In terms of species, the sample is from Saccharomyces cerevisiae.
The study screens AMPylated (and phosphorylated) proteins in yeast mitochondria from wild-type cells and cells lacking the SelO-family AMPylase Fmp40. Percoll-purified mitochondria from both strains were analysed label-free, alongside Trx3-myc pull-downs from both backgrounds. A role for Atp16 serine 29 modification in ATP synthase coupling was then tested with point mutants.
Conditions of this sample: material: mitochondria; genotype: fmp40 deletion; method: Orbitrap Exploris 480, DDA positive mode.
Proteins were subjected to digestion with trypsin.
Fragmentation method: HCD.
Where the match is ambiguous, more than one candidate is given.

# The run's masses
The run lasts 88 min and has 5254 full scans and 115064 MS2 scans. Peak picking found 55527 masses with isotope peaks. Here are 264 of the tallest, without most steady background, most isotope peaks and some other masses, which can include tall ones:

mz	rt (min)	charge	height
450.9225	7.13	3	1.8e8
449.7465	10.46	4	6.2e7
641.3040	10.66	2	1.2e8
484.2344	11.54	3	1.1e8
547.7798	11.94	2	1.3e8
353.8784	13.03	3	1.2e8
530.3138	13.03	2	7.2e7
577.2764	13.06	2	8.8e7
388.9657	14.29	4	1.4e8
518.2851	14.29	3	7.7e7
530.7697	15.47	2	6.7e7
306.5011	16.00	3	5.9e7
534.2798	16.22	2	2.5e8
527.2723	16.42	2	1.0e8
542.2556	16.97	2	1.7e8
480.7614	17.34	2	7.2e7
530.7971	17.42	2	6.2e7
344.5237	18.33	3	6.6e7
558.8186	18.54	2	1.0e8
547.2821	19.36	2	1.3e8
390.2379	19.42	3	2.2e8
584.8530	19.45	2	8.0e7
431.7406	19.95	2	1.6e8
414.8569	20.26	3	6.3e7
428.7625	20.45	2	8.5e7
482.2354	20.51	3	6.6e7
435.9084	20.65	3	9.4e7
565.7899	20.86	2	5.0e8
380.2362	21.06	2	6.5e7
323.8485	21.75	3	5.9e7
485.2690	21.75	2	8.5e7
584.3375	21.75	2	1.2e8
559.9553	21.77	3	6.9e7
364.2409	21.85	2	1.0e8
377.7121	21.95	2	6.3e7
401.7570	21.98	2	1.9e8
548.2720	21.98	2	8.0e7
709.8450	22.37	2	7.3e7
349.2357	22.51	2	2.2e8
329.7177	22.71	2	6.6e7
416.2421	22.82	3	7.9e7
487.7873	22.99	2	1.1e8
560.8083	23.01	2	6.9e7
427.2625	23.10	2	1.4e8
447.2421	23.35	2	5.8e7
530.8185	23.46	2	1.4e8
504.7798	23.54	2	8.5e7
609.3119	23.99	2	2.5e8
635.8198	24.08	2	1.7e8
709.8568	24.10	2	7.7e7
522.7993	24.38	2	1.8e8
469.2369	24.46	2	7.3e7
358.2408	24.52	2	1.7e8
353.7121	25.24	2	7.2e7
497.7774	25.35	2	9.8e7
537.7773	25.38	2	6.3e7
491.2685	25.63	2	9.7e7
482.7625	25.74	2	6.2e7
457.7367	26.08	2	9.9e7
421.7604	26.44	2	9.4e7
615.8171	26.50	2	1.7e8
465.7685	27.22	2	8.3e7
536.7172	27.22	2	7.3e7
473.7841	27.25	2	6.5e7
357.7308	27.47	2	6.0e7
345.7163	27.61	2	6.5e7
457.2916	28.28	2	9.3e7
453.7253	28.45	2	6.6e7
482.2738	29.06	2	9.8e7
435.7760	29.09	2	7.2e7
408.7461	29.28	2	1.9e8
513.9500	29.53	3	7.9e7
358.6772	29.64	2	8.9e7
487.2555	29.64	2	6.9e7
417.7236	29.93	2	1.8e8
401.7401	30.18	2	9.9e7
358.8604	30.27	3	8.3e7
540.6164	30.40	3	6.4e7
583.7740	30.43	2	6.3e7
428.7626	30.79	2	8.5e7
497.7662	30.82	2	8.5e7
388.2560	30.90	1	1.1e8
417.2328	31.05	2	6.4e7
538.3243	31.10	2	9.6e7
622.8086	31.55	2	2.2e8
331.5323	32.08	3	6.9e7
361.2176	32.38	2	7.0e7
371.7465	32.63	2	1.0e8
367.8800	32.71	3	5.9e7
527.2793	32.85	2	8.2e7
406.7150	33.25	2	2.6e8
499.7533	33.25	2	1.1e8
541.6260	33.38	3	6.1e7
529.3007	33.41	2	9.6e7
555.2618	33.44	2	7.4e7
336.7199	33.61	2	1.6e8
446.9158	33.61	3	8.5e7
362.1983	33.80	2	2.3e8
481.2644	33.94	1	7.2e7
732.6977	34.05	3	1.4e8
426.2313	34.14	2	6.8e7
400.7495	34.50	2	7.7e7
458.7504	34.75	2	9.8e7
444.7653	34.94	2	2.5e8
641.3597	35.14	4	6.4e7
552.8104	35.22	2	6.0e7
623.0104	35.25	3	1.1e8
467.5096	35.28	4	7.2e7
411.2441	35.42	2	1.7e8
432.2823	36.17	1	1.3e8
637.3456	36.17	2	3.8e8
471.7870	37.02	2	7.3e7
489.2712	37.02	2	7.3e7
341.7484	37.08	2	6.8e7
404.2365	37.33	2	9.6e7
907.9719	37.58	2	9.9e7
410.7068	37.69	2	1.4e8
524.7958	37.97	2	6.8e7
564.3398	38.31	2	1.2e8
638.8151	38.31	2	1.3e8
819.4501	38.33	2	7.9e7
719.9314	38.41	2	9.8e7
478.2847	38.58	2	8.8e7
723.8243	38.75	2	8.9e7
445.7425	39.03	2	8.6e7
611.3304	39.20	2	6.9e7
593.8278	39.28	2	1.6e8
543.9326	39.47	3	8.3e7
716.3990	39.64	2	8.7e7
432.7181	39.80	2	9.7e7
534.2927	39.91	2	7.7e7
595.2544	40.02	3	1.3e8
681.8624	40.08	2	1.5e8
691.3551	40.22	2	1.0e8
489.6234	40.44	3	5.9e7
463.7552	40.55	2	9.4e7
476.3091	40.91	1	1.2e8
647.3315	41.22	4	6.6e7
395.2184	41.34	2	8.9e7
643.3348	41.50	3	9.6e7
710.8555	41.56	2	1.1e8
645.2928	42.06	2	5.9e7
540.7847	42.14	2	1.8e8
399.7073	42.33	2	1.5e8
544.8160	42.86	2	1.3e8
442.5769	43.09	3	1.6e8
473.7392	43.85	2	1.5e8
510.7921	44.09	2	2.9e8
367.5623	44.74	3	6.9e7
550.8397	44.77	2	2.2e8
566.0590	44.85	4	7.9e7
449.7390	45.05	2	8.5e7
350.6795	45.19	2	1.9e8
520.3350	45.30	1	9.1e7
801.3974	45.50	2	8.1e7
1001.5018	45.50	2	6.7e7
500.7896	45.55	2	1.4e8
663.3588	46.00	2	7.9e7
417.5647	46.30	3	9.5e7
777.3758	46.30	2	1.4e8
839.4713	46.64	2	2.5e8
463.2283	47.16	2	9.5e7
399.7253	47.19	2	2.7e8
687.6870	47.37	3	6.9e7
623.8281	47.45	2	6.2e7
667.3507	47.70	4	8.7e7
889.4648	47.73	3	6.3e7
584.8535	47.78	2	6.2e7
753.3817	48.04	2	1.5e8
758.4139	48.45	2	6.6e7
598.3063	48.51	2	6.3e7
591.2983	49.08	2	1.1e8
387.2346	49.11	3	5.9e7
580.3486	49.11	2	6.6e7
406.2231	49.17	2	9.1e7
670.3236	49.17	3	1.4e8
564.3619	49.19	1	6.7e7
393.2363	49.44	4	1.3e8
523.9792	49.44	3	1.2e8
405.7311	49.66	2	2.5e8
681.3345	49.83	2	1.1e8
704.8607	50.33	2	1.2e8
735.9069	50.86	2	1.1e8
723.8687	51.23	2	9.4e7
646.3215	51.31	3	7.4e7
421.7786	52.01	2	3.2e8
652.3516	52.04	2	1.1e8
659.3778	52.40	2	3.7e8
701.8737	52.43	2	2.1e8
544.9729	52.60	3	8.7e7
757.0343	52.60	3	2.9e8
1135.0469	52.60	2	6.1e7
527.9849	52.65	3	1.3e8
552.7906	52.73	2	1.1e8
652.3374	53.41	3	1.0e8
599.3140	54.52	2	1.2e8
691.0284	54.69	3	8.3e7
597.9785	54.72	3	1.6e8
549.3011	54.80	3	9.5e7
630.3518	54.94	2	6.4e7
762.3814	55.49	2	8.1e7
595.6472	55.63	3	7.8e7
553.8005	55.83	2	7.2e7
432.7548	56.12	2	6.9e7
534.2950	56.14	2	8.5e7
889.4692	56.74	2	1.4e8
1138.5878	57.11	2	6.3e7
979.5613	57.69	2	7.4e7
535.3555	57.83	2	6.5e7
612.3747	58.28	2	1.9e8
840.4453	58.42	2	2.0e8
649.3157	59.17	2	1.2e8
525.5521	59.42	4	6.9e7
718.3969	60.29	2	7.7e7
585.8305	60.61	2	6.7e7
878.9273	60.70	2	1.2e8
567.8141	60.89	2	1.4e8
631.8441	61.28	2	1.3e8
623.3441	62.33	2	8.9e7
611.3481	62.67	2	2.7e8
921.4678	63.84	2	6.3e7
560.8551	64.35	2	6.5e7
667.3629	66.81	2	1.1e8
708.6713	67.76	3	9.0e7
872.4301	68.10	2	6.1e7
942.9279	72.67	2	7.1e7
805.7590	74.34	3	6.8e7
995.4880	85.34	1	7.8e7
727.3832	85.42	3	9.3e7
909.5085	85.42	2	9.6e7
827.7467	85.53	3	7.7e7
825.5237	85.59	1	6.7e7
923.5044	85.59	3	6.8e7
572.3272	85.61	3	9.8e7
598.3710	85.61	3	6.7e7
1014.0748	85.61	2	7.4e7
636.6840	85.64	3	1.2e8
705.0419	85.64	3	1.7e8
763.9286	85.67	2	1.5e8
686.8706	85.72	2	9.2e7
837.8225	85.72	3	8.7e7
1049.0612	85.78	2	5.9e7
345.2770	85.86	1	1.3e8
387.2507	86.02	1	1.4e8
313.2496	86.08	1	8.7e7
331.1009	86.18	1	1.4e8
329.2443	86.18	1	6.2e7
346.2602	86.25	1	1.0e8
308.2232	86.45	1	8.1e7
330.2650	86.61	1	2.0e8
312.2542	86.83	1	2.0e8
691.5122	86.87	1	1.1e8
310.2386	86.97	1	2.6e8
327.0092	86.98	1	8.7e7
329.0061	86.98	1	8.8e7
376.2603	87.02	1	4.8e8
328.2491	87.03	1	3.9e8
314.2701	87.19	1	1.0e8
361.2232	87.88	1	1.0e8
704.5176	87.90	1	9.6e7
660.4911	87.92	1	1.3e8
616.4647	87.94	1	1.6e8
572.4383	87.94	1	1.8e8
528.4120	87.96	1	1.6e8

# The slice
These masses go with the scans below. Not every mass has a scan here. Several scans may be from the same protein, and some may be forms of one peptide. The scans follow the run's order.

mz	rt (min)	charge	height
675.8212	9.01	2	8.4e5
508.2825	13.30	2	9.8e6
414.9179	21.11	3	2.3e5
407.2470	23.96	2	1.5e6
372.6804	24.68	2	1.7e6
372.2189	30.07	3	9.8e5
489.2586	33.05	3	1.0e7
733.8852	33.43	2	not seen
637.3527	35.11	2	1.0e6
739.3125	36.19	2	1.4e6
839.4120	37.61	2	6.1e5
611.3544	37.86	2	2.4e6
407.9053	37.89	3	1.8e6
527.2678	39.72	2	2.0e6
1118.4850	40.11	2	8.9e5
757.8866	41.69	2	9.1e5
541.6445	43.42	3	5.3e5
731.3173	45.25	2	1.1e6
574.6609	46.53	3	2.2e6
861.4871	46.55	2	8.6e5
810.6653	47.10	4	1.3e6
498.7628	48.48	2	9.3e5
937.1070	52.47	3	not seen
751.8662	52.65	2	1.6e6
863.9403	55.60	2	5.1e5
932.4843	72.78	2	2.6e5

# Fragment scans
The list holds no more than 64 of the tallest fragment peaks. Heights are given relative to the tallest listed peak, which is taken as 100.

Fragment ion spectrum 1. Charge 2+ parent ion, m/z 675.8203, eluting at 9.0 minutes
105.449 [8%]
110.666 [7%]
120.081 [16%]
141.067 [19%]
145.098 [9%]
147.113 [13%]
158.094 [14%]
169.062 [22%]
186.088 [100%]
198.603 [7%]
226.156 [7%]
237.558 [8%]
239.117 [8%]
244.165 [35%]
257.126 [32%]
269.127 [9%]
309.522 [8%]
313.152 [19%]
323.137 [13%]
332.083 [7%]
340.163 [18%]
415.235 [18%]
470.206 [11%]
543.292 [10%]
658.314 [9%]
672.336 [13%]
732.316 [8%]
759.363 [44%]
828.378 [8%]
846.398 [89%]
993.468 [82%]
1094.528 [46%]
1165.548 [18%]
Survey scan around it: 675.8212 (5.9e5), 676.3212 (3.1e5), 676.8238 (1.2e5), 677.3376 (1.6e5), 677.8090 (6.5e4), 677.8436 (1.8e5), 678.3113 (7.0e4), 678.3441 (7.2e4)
Fragment ions: [(147.113, "y1"), (244.165, "y2"), (415.235, "y4"), (543.292, "y5"), (672.336, "y6"), (759.363, "y7"), (846.398, "y8"), (993.468, "y9"), (1094.528, "y10"), (1165.548, "y11"), (186.088, "b2"), (257.126, "b3"), (226.156, "y2-H2O"), (828.378, "y8-H2O"), (169.062, "b2-NH3"), (239.117, "b3-H2O"), (340.163, "b4-H2O"), (158.094, "a2"), (269.127, "internal-GNP"), (120.081, "imm F")]
Call: ANATFSSEQGNPK (secure)
From: Uncharacterized mitochondrial membrane protein FMP10 (FMP10, P40098)

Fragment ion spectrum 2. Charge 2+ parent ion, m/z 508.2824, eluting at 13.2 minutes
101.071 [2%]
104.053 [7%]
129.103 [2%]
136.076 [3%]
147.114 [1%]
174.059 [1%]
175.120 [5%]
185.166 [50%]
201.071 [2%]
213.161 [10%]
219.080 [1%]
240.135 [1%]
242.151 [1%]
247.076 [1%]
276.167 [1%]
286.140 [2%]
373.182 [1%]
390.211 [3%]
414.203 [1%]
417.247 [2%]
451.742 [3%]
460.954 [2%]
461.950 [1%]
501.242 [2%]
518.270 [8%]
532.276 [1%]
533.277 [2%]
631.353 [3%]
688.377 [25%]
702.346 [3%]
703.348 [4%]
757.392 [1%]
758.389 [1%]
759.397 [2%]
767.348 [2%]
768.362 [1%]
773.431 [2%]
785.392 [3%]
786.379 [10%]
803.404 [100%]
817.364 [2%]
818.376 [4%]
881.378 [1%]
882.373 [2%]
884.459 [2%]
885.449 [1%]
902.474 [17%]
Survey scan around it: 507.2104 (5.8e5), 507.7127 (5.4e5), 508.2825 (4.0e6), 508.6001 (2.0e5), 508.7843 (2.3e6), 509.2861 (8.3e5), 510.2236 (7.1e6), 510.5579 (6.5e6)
Fragment ions: [(175.120, "y1"), (276.167, "y2"), (390.211, "y3"), (518.270, "y4"), (631.353, "y5"), (688.377, "y6"), (803.404, "y7"), (902.474, "y8"), (451.742, "y8++"), (213.161, "b2"), (373.182, "y3-NH3"), (501.242, "y4-NH3"), (785.392, "y7-H2O"), (786.379, "y7-NH3"), (884.459, "y8-H2O"), (885.449, "y8-NH3"), (185.166, "a2"), (242.151, "internal-LQ"), (286.140, "internal-N(+0.98)GL"), (414.203, "internal-N(+0.98)GLQ"), (101.071, "imm Q")]
Call: IVN(+0.98)GLQNTR (secure)
From: Mitochondrial import inner membrane translocase subunit TIM8 (TIM8, P57744)

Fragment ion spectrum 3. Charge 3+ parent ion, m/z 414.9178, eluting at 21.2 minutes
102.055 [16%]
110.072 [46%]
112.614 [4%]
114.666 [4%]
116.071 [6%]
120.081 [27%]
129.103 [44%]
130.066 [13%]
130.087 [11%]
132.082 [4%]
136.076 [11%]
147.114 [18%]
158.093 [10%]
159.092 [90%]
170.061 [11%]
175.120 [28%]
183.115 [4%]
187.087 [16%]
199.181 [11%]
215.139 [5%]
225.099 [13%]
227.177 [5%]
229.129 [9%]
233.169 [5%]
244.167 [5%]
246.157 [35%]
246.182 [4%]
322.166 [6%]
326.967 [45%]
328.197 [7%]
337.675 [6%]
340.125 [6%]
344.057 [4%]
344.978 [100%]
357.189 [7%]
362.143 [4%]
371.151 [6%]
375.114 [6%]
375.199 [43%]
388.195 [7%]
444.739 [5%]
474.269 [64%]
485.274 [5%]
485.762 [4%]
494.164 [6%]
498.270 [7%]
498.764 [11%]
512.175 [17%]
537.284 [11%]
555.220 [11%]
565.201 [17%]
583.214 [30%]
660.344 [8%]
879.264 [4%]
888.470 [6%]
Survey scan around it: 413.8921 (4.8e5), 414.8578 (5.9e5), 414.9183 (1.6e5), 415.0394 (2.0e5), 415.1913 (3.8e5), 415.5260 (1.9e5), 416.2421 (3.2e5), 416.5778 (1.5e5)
Fragment ions: [(175.120, "y1"), (537.284, "y4"), (337.675, "y5++"), (388.195, "y6++"), (888.470, "y7"), (444.739, "y7++"), (158.093, "y1-NH3"), (110.072, "imm H"), (120.081, "imm F")]
Call: KLILTHFSQR (secure)
From: Ribonuclease Z (TRZ1, P36159)

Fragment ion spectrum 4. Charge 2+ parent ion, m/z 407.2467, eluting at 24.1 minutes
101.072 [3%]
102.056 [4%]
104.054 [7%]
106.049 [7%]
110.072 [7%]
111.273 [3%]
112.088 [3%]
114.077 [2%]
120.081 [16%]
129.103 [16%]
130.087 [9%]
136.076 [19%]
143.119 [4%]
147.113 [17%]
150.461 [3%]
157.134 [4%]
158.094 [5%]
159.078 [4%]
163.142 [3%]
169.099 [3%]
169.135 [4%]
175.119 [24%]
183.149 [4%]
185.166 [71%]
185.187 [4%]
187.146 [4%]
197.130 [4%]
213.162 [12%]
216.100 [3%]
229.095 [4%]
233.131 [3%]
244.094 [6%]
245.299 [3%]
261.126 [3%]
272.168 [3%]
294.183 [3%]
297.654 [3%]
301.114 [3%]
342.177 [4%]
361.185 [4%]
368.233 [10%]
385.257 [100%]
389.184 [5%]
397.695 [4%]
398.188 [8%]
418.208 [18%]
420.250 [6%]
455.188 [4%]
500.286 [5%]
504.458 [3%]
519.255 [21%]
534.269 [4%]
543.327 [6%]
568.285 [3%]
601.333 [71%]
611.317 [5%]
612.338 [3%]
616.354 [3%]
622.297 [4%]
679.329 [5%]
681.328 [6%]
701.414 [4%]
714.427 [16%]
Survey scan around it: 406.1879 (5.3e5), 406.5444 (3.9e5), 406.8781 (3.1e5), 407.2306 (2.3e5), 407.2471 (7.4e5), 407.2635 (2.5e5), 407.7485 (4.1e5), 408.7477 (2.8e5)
Fragment ions: [(175.119, "y1"), (385.257, "y3"), (500.286, "y4"), (601.333, "y5"), (213.162, "b2"), (158.094, "y1-NH3"), (368.233, "y3-NH3"), (185.166, "a2"), (112.088, "imm R-NH3")]
Call: VITDPIR (secure)
From: Ribosome-releasing factor 2, mitochondrial (MEF2, P39677)

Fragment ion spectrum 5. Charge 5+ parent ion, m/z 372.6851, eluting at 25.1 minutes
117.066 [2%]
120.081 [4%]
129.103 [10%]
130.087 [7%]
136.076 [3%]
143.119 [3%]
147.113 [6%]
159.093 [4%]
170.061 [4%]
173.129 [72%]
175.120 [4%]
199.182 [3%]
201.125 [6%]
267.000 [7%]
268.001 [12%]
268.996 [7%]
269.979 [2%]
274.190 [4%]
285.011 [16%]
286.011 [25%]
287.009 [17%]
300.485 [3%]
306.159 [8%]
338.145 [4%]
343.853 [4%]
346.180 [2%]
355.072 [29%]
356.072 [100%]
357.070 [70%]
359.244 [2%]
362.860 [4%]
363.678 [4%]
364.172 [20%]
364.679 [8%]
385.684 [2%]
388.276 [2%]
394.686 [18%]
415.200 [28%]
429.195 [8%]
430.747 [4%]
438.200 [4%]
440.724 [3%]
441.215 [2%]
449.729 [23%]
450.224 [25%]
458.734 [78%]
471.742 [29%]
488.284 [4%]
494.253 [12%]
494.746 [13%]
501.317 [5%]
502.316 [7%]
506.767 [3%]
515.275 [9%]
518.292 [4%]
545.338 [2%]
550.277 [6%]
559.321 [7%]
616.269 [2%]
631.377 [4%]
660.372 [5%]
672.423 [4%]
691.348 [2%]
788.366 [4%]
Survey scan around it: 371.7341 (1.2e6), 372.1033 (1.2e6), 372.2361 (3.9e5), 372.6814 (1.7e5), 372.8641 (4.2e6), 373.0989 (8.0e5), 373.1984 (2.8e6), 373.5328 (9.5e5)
Fragment ions: no assignments
Call: no confident match

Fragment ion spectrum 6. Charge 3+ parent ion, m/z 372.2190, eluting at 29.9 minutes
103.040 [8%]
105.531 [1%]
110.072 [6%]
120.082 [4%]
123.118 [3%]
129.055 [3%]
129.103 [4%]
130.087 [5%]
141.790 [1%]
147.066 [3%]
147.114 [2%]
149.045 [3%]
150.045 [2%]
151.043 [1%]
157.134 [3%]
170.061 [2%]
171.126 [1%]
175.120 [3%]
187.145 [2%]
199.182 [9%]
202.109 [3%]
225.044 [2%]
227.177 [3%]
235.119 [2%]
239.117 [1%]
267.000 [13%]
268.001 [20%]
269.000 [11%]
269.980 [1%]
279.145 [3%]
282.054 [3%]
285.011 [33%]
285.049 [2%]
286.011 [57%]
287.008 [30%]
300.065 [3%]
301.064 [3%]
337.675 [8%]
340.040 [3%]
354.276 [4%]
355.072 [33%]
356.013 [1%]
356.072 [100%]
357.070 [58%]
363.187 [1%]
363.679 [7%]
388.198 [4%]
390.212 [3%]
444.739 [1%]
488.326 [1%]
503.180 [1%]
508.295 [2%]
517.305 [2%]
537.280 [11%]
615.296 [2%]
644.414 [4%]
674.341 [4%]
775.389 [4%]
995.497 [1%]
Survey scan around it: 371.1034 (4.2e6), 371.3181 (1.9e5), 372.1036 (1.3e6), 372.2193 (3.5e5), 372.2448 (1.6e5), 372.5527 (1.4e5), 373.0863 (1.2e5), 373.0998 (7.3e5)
Relative to scan 3, the neutral mass is about 128.10 Da lighter. Recurring here: scan 3's y1, y4, y5++, y6++ and y7++.
Fragment ions: [(175.120, "y1"), (390.212, "y3"), (537.280, "y4"), (674.341, "y5"), (337.675, "y5++"), (775.389, "y6"), (388.198, "y6++"), (444.739, "y7++"), (227.177, "b2"), (199.182, "a2"), (110.072, "imm H"), (120.082, "imm F")]
Call: LILTHFSQR (probable)
From: Ribonuclease Z (TRZ1, P36159)

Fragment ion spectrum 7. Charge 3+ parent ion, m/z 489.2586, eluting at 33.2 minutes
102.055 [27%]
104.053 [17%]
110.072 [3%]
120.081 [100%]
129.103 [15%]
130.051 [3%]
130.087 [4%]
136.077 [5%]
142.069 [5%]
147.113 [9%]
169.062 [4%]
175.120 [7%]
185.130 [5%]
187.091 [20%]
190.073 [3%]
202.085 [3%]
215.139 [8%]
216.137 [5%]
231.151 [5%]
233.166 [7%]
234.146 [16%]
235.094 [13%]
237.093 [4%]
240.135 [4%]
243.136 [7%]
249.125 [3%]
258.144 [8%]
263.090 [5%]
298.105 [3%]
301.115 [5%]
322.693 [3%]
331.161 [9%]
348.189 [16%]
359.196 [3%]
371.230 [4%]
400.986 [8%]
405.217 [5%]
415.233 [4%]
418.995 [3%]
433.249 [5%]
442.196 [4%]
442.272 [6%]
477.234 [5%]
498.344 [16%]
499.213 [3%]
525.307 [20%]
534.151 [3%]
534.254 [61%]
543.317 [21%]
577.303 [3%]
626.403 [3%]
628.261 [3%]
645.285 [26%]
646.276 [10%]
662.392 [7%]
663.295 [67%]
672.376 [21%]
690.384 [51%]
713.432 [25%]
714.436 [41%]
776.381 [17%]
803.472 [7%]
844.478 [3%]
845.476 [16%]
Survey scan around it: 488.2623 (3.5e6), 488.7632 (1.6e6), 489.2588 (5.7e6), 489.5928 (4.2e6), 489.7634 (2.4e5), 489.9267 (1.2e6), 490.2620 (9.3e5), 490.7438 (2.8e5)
Fragment ions: [(147.113, "y1"), (234.146, "y2"), (348.189, "y3"), (477.234, "y4"), (534.254, "y5"), (663.295, "y6"), (776.381, "y7"), (258.144, "b2"), (371.230, "b3"), (442.272, "b4"), (543.317, "b5"), (690.384, "b6"), (803.472, "b7"), (129.103, "y1-H2O"), (130.087, "y1-NH3"), (216.137, "y2-H2O"), (331.161, "y3-NH3"), (645.285, "y6-H2O"), (646.276, "y6-NH3"), (240.135, "b2-H2O"), (525.307, "b5-H2O"), (672.376, "b6-H2O"), (662.392, "a6"), (185.130, "internal-IA"), (202.085, "internal-NS"), (215.139, "internal-EI-CO"), (243.136, "internal-EI"), (249.125, "internal-TF"), (301.115, "internal-GEN"), (433.249, "internal-IATF"), (102.055, "imm E"), (120.081, "imm F")]
Call: KEIATFLEGENSK (secure)
From: Mitochondrial import inner membrane translocase subunit TIM8 (TIM8, P57744)

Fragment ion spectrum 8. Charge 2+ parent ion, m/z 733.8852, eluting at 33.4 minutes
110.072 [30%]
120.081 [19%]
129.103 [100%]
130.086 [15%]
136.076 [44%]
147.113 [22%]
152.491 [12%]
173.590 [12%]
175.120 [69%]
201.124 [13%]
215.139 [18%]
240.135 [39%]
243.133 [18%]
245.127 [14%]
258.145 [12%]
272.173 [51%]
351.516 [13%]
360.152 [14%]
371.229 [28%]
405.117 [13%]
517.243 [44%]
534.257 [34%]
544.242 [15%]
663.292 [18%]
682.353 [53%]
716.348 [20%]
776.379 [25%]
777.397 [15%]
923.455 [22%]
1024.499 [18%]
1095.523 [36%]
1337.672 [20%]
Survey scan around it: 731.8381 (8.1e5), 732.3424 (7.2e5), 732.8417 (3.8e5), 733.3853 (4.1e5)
Fragment ions: [(147.113, "y1"), (534.257, "y5"), (663.292, "y6"), (776.379, "y7"), (923.455, "y8"), (1024.499, "y9"), (1095.523, "y10"), (1337.672, "y12"), (258.145, "b2"), (371.229, "b3"), (129.103, "y1-H2O"), (130.086, "y1-NH3"), (240.135, "b2-H2O"), (120.081, "imm F")]
Call: KEIATFLEGENSK selected as M+1 (secure)
From: Mitochondrial import inner membrane translocase subunit TIM8 (TIM8, P57744)

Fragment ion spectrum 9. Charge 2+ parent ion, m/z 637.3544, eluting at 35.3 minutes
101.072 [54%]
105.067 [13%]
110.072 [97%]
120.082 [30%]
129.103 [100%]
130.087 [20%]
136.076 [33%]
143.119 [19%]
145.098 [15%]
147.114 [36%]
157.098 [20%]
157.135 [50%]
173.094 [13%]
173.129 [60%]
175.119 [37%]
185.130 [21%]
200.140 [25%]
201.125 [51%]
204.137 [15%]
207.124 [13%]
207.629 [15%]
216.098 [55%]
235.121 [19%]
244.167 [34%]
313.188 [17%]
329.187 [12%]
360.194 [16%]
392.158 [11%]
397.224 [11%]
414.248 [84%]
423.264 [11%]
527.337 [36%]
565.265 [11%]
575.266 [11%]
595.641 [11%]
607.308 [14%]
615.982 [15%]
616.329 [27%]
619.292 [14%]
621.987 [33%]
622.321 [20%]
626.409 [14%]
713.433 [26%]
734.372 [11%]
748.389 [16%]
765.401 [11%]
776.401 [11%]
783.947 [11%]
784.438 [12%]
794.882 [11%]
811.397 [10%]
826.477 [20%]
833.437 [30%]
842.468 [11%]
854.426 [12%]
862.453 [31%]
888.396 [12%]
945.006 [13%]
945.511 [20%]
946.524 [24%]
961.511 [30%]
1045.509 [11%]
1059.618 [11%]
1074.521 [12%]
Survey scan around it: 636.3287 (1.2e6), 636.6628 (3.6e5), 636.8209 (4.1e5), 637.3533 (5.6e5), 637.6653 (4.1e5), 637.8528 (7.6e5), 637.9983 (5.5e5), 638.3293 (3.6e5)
Fragment ions: [(147.114, "y1"), (244.167, "y2"), (748.389, "y6"), (862.453, "y7"), (961.511, "y8"), (185.130, "b2"), (313.188, "b3"), (129.103, "y1-H2O"), (130.087, "y1-NH3"), (622.321, "b6-H2O"), (157.135, "a2"), (101.072, "imm Q"), (136.076, "imm Y")]
Call: ALQVNNYNLPK (secure)
From: Ribonuclease Z (TRZ1, P36159)

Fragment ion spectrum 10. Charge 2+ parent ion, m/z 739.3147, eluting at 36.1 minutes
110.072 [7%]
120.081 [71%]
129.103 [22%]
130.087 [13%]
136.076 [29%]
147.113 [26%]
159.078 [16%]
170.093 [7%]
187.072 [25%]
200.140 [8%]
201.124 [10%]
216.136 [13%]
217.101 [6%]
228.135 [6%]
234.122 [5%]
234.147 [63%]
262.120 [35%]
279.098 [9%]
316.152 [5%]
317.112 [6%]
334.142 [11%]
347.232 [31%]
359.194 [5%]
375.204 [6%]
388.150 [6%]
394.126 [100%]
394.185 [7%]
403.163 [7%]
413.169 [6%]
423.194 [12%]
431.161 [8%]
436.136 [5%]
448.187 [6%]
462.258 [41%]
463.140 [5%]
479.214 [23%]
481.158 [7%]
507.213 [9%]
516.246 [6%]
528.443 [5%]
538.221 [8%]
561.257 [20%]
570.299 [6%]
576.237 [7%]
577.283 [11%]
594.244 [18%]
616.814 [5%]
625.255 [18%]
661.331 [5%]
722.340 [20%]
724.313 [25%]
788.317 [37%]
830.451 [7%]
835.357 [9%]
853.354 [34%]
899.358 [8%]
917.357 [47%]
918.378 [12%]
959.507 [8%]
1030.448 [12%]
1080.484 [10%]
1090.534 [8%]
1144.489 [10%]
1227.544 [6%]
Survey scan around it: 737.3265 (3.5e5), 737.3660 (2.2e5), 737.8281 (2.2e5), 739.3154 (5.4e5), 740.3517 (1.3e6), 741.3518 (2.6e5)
Fragment ions: [(147.113, "y1"), (423.194, "y3"), (538.221, "y4"), (625.255, "y5"), (788.317, "y6"), (917.357, "y7"), (1030.448, "y8"), (1144.489, "y9"), (187.072, "b2"), (334.142, "b3"), (448.187, "b4"), (129.103, "y1-H2O"), (130.087, "y1-NH3"), (359.194, "y3-CH4SO"), (561.257, "y5-CH4SO"), (899.358, "y7-H2O"), (507.213, "y8-NH3++"), (1080.484, "y9-CH4SO"), (431.161, "b4-NH3"), (835.357, "b7-H2O"), (159.078, "a2"), (375.204, "internal-FNI"), (120.081, "imm F"), (136.076, "imm Y")]
Call: GEFNIEYSDM(+15.99)EK (secure)
From: Ribosome-releasing factor 2, mitochondrial (MEF2, P39677)

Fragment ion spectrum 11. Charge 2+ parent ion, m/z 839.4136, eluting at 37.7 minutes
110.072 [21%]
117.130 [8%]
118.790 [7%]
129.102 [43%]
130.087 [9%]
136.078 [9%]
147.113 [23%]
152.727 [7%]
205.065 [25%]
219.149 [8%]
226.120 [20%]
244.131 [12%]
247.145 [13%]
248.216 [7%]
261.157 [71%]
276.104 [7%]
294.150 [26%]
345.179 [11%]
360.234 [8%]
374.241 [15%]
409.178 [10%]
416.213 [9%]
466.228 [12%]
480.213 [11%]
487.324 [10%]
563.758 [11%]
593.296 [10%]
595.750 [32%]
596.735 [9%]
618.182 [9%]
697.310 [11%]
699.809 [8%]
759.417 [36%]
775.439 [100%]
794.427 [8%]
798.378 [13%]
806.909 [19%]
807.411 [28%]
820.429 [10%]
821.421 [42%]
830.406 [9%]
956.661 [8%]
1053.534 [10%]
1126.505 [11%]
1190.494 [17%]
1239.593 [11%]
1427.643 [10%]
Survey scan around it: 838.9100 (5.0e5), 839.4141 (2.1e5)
Fragment ions: [(147.113, "y1"), (261.157, "y2"), (374.241, "y3"), (487.324, "y4"), (205.065, "b2"), (276.104, "b3"), (1190.494, "b11"), (595.750, "b11++"), (129.102, "y1-H2O"), (130.087, "y1-NH3"), (244.131, "y2-NH3"), (697.310, "b7-CH4SO"), (806.909, "precursor-CH4SO++"), (110.072, "imm H"), (807.411, "precursor-CH4SO++ iso1")]
Call: M(+15.99)GASFNHTVNDLINK selected as M+1 (probable)
From: Ribosome-releasing factor 2, mitochondrial (MEF2, P39677)

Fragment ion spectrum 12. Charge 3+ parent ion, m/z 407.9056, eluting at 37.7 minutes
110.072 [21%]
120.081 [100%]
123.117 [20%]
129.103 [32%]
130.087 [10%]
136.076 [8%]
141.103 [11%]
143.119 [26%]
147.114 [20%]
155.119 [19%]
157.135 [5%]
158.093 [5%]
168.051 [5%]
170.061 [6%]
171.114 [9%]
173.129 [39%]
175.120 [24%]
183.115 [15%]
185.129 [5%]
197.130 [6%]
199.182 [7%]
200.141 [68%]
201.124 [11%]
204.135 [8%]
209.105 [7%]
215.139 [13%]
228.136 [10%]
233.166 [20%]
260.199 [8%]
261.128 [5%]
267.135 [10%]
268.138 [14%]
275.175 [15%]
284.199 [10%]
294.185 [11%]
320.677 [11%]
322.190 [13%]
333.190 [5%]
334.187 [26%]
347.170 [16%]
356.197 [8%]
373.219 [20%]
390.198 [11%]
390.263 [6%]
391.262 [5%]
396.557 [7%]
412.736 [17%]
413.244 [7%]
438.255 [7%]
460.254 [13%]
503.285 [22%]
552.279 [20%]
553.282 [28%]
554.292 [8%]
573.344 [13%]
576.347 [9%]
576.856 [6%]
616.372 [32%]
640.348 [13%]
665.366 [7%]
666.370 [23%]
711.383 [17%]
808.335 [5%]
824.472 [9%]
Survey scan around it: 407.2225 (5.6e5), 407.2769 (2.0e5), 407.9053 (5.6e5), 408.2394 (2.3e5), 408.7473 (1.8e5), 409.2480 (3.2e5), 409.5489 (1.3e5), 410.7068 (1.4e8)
Fragment ions: [(147.114, "y1"), (204.135, "y2"), (275.175, "y3"), (390.198, "y4"), (503.285, "y5"), (640.348, "y6"), (320.677, "y6++"), (711.383, "y7"), (356.197, "y7++"), (824.472, "y8"), (412.736, "y8++"), (228.136, "b2"), (129.103, "y1-H2O"), (130.087, "y1-NH3"), (200.141, "a2"), (284.199, "internal-IGI"), (322.190, "internal-IAH"), (110.072, "imm H")]
Call: NIGIIAHIDAGK (secure)
From: Ribosome-releasing factor 2, mitochondrial (MEF2, P39677)

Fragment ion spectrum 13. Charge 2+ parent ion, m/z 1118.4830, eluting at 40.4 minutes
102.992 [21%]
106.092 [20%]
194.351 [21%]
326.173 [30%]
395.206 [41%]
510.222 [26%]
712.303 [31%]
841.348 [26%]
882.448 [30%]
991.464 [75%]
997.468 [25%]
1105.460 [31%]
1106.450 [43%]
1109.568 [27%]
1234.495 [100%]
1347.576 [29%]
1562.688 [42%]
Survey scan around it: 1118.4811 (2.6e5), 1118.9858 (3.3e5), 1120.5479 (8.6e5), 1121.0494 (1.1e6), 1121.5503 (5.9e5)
Fragment ions: [(395.206, "y3"), (510.222, "y4"), (712.303, "y6"), (841.348, "y7"), (1105.460, "y9"), (1234.495, "y10"), (1347.576, "y11"), (1562.688, "y13"), (326.173, "b3-H2O")]
Call: ETINSETNIETYESDDGYR (probable)
From: Ribosome-releasing factor 2, mitochondrial (MEF2, P39677)

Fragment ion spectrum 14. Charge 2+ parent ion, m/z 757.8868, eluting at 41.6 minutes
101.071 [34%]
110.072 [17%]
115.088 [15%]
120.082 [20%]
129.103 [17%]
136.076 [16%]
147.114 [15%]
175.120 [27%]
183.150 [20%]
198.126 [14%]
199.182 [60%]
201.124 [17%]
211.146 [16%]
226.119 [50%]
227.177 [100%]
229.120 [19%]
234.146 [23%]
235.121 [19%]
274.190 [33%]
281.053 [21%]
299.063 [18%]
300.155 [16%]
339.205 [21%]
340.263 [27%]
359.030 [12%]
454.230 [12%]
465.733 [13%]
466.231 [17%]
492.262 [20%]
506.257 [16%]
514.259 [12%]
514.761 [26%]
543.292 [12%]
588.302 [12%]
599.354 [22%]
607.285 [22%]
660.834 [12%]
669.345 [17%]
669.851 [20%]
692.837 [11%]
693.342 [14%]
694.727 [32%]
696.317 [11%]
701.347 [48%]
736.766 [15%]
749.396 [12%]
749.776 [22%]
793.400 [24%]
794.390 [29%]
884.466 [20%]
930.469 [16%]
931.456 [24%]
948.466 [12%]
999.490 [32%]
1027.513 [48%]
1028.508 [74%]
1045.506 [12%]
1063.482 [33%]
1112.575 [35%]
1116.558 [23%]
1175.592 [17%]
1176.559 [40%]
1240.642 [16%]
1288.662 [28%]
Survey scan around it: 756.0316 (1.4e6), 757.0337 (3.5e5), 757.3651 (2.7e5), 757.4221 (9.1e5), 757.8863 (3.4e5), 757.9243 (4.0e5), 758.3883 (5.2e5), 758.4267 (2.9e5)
Fragment ions: [(175.120, "y1"), (492.262, "y4"), (607.285, "y5"), (948.466, "y8"), (1063.482, "y9"), (1176.559, "y10"), (701.347, "y12++"), (211.146, "b2"), (339.205, "b3"), (543.292, "y5-CH4SO"), (884.466, "y8-CH4SO"), (930.469, "y8-H2O"), (465.733, "y8-H2O++"), (999.490, "y9-CH4SO"), (1112.575, "y10-CH4SO"), (1240.642, "y11-CH4SO"), (669.345, "y12-CH4SO++"), (692.837, "y12-NH3++"), (183.150, "a2"), (101.071, "imm Q"), (669.851, "y12-CH4SO++ iso1"), (693.342, "y12-NH3++ iso1")]
Call: LPQLDNNIDVM(+15.99)AR (secure)
From: Ribonuclease Z (TRZ1, P36159)

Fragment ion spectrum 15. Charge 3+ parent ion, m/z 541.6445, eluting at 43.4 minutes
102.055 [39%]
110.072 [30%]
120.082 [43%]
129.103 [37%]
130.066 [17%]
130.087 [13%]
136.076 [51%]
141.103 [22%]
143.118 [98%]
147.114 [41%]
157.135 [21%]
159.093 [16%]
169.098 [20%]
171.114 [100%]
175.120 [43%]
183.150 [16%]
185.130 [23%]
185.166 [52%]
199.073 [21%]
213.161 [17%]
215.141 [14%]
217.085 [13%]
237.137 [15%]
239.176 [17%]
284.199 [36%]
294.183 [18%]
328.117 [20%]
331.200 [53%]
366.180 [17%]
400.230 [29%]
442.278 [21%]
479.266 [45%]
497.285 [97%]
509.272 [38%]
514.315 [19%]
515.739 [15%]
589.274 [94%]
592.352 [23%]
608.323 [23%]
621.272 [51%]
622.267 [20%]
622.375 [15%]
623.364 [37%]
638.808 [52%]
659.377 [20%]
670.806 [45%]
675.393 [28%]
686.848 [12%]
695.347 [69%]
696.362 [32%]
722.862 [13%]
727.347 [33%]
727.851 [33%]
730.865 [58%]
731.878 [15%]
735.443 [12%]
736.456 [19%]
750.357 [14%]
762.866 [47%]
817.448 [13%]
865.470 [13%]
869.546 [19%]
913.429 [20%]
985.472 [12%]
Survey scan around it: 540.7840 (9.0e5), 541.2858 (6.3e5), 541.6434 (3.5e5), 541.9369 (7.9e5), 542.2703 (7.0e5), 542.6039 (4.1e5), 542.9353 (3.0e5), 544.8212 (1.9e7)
Fragment ions: [(147.114, "y1"), (331.200, "y3"), (659.377, "y7"), (817.448, "y9"), (237.137, "b2"), (366.180, "b3"), (479.266, "b4"), (592.352, "b5"), (129.103, "y1-H2O"), (130.087, "y1-NH3"), (675.393, "b6-H2O"), (102.055, "imm E"), (110.072, "imm H")]
Call: HVEIITLGTGSALPSK (probable)
From: Ribonuclease Z (TRZ1, P36159)

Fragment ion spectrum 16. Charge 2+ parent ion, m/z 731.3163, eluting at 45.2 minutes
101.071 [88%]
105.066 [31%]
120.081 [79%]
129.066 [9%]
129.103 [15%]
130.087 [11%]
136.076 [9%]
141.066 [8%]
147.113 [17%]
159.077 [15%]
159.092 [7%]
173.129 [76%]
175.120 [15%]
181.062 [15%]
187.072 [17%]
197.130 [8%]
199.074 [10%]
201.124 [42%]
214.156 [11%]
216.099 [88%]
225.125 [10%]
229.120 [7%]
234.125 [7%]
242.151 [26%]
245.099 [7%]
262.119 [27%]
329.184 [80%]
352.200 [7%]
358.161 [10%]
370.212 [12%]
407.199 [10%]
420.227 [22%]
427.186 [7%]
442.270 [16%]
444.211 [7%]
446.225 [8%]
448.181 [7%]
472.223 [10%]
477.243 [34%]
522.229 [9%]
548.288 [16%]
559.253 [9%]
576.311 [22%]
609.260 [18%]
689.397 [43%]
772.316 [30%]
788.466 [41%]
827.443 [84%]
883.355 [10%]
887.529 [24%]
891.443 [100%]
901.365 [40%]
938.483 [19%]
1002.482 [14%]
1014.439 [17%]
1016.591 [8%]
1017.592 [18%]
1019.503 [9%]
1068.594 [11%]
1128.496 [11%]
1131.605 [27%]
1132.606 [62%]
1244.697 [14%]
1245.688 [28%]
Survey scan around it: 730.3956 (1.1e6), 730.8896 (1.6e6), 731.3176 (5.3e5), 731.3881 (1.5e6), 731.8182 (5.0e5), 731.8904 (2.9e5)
Relative to scan 10, the neutral mass is about 16.00 Da lighter. Shared peaks include that scan's b2, b4 and y1. Moved by the same mass: scan 10's y3 to 407.199, y4 to 522.229, y5 to 609.260, y6 to 772.316, y7 to 901.365.
Fragment ions: [(147.113, "y1"), (407.199, "y3"), (522.229, "y4"), (609.260, "y5"), (772.316, "y6"), (901.365, "y7"), (1014.439, "y8"), (1128.496, "y9"), (187.072, "b2"), (448.181, "b4"), (129.103, "y1-H2O"), (130.087, "y1-NH3"), (883.355, "y7-H2O"), (159.077, "a2"), (120.081, "imm F"), (136.076, "imm Y")]
Call: GEFNIEYSDMEK (secure)
From: Ribosome-releasing factor 2, mitochondrial (MEF2, P39677)
Another precursor seems to contribute: SLQLQPM(+15.99)VQSWK/2 at m/z 730.89, with b2 201.124, b3 329.184, y3 420.227, b4 442.270, y4 548.288, y7 891.443, y8 1019.503

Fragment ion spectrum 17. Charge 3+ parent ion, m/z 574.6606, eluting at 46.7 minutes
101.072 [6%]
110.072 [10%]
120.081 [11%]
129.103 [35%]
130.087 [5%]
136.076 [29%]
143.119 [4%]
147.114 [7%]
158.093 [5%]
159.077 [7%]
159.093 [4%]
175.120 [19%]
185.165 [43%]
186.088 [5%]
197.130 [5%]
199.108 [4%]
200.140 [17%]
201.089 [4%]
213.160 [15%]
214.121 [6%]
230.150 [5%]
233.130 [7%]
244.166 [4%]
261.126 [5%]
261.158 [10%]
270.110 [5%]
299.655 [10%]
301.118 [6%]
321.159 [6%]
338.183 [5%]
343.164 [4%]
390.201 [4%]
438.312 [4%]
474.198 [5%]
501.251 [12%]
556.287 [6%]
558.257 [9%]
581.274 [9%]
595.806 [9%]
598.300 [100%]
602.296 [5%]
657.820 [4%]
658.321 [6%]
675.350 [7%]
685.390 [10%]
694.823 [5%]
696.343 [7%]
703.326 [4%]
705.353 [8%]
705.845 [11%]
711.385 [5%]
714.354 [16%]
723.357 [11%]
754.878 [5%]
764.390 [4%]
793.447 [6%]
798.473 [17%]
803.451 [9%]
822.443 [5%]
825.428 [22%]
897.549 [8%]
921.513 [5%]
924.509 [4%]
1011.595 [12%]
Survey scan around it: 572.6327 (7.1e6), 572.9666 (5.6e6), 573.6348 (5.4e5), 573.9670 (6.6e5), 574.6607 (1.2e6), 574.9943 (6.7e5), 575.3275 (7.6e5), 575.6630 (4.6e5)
Fragment ions: [(175.120, "y1"), (338.183, "y2"), (501.251, "y3"), (598.300, "y4"), (299.655, "y4++"), (711.385, "y5"), (825.428, "y6"), (924.509, "y7"), (159.077, "b2"), (685.390, "b7"), (798.473, "b8"), (897.549, "b9"), (1011.595, "b10"), (158.093, "y1-NH3"), (321.159, "y2-NH3"), (581.274, "y4-NH3"), (343.164, "b4-H2O"), (185.165, "internal-VL-CO"), (197.130, "internal-PV"), (213.160, "internal-VL"), (214.121, "internal-VN"), (230.150, "internal-TK"), (233.130, "internal-PY-CO"), (261.126, "internal-PY"), (438.312, "internal-KPVL"), (136.076, "imm Y")]
Call: GTTTKPVLVNIPYYR (secure)
From: Ribosome-releasing factor 2, mitochondrial (MEF2, P39677)

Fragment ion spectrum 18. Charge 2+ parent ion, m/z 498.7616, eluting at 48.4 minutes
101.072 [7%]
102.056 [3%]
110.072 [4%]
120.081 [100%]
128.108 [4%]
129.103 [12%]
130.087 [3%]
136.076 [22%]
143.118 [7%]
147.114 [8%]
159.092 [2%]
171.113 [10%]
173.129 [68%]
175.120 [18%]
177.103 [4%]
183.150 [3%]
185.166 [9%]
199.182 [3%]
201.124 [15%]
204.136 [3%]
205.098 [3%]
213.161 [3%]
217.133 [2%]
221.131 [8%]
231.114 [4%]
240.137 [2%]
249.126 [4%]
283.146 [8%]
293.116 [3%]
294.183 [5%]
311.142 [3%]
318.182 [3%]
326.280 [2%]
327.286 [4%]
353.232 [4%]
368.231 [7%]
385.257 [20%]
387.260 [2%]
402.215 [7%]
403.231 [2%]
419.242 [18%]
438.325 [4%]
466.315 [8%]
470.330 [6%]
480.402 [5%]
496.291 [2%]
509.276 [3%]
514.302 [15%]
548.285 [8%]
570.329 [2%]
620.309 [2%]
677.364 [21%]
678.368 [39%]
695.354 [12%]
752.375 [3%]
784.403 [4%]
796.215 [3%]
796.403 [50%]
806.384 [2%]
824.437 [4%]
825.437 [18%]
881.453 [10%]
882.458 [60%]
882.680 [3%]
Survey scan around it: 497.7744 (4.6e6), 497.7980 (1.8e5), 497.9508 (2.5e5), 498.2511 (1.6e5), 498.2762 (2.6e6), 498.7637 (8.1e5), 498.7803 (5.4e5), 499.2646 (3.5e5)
Fragment ions: [(175.120, "y1"), (419.242, "y3"), (548.285, "y4"), (695.354, "y5"), (796.403, "y6"), (201.124, "b2"), (402.215, "y3-NH3"), (173.129, "a2"), (221.131, "internal-TF-CO"), (231.114, "internal-TF-H2O"), (249.126, "internal-TF"), (102.056, "imm E"), (120.081, "imm F")]
Call: TVTFEPFR (secure)
From: Ribonuclease Z (TRZ1, P36159)
Another precursor seems to contribute: LGFYEPIR/2 at m/z 497.77, with b2 171.113, b3 318.182, y3 385.257, y4 514.302, y5 677.364, y6 824.437, y7 881.453

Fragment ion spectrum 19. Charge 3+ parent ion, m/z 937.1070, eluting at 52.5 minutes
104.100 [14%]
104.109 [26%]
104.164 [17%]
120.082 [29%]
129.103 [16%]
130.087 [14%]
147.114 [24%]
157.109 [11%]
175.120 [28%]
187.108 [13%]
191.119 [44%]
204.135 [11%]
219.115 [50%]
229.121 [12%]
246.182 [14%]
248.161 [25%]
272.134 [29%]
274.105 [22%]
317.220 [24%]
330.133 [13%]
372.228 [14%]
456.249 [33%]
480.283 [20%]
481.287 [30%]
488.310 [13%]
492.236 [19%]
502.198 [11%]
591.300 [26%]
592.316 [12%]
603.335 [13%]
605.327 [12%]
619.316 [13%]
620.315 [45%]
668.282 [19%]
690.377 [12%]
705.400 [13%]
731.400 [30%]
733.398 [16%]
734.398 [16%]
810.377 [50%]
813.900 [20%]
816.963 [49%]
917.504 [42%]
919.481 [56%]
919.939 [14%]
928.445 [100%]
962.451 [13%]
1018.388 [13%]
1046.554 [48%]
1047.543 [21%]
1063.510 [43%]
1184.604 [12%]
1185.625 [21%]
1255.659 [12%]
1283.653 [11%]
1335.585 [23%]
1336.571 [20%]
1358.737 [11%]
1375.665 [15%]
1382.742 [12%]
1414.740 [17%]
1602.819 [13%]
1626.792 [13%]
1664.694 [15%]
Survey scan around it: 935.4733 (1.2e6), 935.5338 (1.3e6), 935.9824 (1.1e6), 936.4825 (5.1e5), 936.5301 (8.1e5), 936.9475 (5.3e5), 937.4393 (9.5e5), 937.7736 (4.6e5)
Fragment ions: [(147.114, "y1"), (246.182, "y2"), (488.310, "y4"), (603.335, "y5"), (731.400, "y6"), (917.504, "y8"), (1046.554, "y9"), (1375.665, "y12"), (219.115, "b2"), (962.451, "b8"), (1335.585, "b11"), (668.282, "b11++"), (1664.694, "b14"), (129.103, "y1-H2O"), (130.087, "y1-NH3"), (191.119, "a2"), (330.133, "internal-DVD"), (456.249, "internal-VQDL"), (120.082, "imm F")]
Call: AFVEEKEEEEDVDDVESVQDLEVK (secure)
From: Ribonuclease Z (TRZ1, P36159)

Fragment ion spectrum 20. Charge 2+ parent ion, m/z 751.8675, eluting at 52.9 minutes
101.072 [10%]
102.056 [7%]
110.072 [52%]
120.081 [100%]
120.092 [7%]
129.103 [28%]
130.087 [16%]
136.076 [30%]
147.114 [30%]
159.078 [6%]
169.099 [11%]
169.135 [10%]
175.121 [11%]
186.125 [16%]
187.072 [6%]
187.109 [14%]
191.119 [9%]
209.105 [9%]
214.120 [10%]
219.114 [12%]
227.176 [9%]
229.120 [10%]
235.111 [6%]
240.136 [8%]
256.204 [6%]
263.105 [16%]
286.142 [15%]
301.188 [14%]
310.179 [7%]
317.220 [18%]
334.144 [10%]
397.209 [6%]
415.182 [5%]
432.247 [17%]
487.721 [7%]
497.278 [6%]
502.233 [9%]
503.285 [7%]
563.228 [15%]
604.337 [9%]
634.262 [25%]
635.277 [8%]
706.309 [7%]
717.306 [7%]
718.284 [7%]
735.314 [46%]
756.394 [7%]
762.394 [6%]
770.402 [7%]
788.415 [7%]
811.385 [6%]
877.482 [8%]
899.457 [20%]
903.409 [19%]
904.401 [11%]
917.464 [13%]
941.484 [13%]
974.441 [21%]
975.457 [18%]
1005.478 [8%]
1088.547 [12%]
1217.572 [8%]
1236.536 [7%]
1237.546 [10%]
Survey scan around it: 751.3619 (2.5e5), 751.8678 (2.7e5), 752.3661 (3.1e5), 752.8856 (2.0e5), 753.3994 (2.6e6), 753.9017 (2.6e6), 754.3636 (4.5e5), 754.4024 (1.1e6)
Fragment ions: [(147.114, "y1"), (310.179, "y2"), (397.209, "y3"), (756.394, "y6"), (941.484, "y8"), (1088.547, "y9"), (1217.572, "y10"), (187.072, "b2"), (286.142, "b3"), (415.182, "b4"), (129.103, "y1-H2O"), (130.087, "y1-NH3"), (877.482, "y8-CH4SO"), (159.078, "a2"), (334.144, "internal-M(+15.99)VS"), (101.072, "imm Q"), (102.056, "imm E"), (120.081, "imm F"), (136.076, "imm Y")]
Call: ADVEFGQLM(+15.99)VSYK (secure)
From: Ribosome-releasing factor 2, mitochondrial (MEF2, P39677)

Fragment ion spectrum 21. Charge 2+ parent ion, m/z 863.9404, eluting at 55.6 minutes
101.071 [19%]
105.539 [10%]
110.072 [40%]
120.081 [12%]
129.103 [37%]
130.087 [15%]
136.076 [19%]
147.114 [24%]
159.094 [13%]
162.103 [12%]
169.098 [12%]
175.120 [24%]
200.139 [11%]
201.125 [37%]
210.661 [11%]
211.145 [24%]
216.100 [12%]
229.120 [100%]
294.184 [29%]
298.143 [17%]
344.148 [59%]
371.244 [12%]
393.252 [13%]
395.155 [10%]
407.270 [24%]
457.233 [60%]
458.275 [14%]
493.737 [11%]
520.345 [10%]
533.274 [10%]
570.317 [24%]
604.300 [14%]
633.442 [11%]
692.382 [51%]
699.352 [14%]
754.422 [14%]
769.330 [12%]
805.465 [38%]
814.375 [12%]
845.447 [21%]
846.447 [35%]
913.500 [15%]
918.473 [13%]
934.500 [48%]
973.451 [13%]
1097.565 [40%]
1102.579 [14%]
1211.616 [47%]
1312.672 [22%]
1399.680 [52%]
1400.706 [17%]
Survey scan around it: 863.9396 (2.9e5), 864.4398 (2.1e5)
Fragment ions: [(175.120, "y1"), (371.244, "y3"), (458.275, "y4"), (692.382, "y6"), (805.465, "y7"), (934.500, "y8"), (1097.565, "y9"), (1211.616, "y10"), (1312.672, "y11"), (1399.680, "y12"), (229.120, "b2"), (201.125, "a2"), (216.100, "internal-TN"), (120.081, "imm F"), (136.076, "imm Y")]
Call: VEVSTNYEISFSPVR (secure)
From: Ribonuclease Z (TRZ1, P36159)

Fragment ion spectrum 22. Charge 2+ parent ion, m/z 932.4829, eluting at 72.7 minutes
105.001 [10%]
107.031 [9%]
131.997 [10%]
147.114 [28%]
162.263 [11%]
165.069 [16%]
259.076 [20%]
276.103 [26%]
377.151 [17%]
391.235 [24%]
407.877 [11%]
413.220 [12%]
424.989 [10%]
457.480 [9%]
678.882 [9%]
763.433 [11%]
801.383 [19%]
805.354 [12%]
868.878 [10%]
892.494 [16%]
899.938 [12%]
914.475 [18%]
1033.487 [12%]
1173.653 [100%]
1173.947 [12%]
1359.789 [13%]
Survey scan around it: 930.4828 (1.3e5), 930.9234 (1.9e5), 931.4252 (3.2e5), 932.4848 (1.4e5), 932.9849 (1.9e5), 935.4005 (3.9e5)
Fragment ions: [(147.114, "y1"), (763.433, "y6"), (892.494, "y7"), (1173.653, "y10"), (276.103, "b2"), (377.151, "b3"), (259.076, "b2-NH3")]
Call: M(+15.99)QTQSVPLAEFNEILK (probable)
From: Ribonuclease Z (TRZ1, P36159)

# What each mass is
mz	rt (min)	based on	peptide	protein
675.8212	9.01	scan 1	ANATFSSEQGNPK	FMP10
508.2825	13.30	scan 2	IVN(+0.98)GLQNTR	TIM8
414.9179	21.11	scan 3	KLILTHFSQR	TRZ1
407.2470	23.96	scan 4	VITDPIR	MEF2
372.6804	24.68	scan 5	not assigned	-
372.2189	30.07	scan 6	LILTHFSQR	TRZ1
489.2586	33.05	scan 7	KEIATFLEGENSK	TIM8
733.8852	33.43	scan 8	KEIATFLEGENSK selected as M+1	TIM8
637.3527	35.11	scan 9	ALQVNNYNLPK	TRZ1
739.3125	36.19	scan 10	GEFNIEYSDM(+15.99)EK	MEF2
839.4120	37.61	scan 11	M(+15.99)GASFNHTVNDLINK selected as M+1	MEF2
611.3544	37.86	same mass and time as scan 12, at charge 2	NIGIIAHIDAGK	MEF2
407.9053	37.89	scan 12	NIGIIAHIDAGK	MEF2
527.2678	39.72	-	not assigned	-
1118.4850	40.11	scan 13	ETINSETNIETYESDDGYR	MEF2
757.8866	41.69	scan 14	LPQLDNNIDVM(+15.99)AR	TRZ1
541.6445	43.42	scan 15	HVEIITLGTGSALPSK	TRZ1
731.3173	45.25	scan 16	GEFNIEYSDMEK	MEF2
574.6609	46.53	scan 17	GTTTKPVLVNIPYYR	MEF2
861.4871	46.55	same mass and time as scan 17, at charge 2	GTTTKPVLVNIPYYR	MEF2
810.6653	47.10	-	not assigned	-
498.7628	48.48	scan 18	TVTFEPFR	TRZ1
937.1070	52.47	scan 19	AFVEEKEEEEDVDDVESVQDLEVK	TRZ1
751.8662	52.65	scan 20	ADVEFGQLM(+15.99)VSYK	MEF2
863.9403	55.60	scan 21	VEVSTNYEISFSPVR	TRZ1
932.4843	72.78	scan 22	M(+15.99)QTQSVPLAEFNEILK	TRZ1

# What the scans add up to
- Scans 2, 7 and 8: 2 peptides of Mitochondrial import inner membrane translocase subunit TIM8 (TIM8, P57744). These scans cover residues 18-30 and 79-87 of its 87 residues.
- Scans 3, 6, 9, 14, 15, 18, 19, 21 and 22: 9 peptides of Ribonuclease Z (TRZ1, P36159). These scans cover residues 190-204, 341-351, 399-406, 465-480, 611-626, 754-763, 767-779 and 808-831 of its 838 residues.
- Scans 4, 10, 11, 12, 13, 16, 17 and 20: 7 peptides of Ribosome-releasing factor 2, mitochondrial (MEF2, P39677). These scans cover residues 43-54, 170-184, 188-202, 365-371, 537-568 and 795-806 of its 819 residues.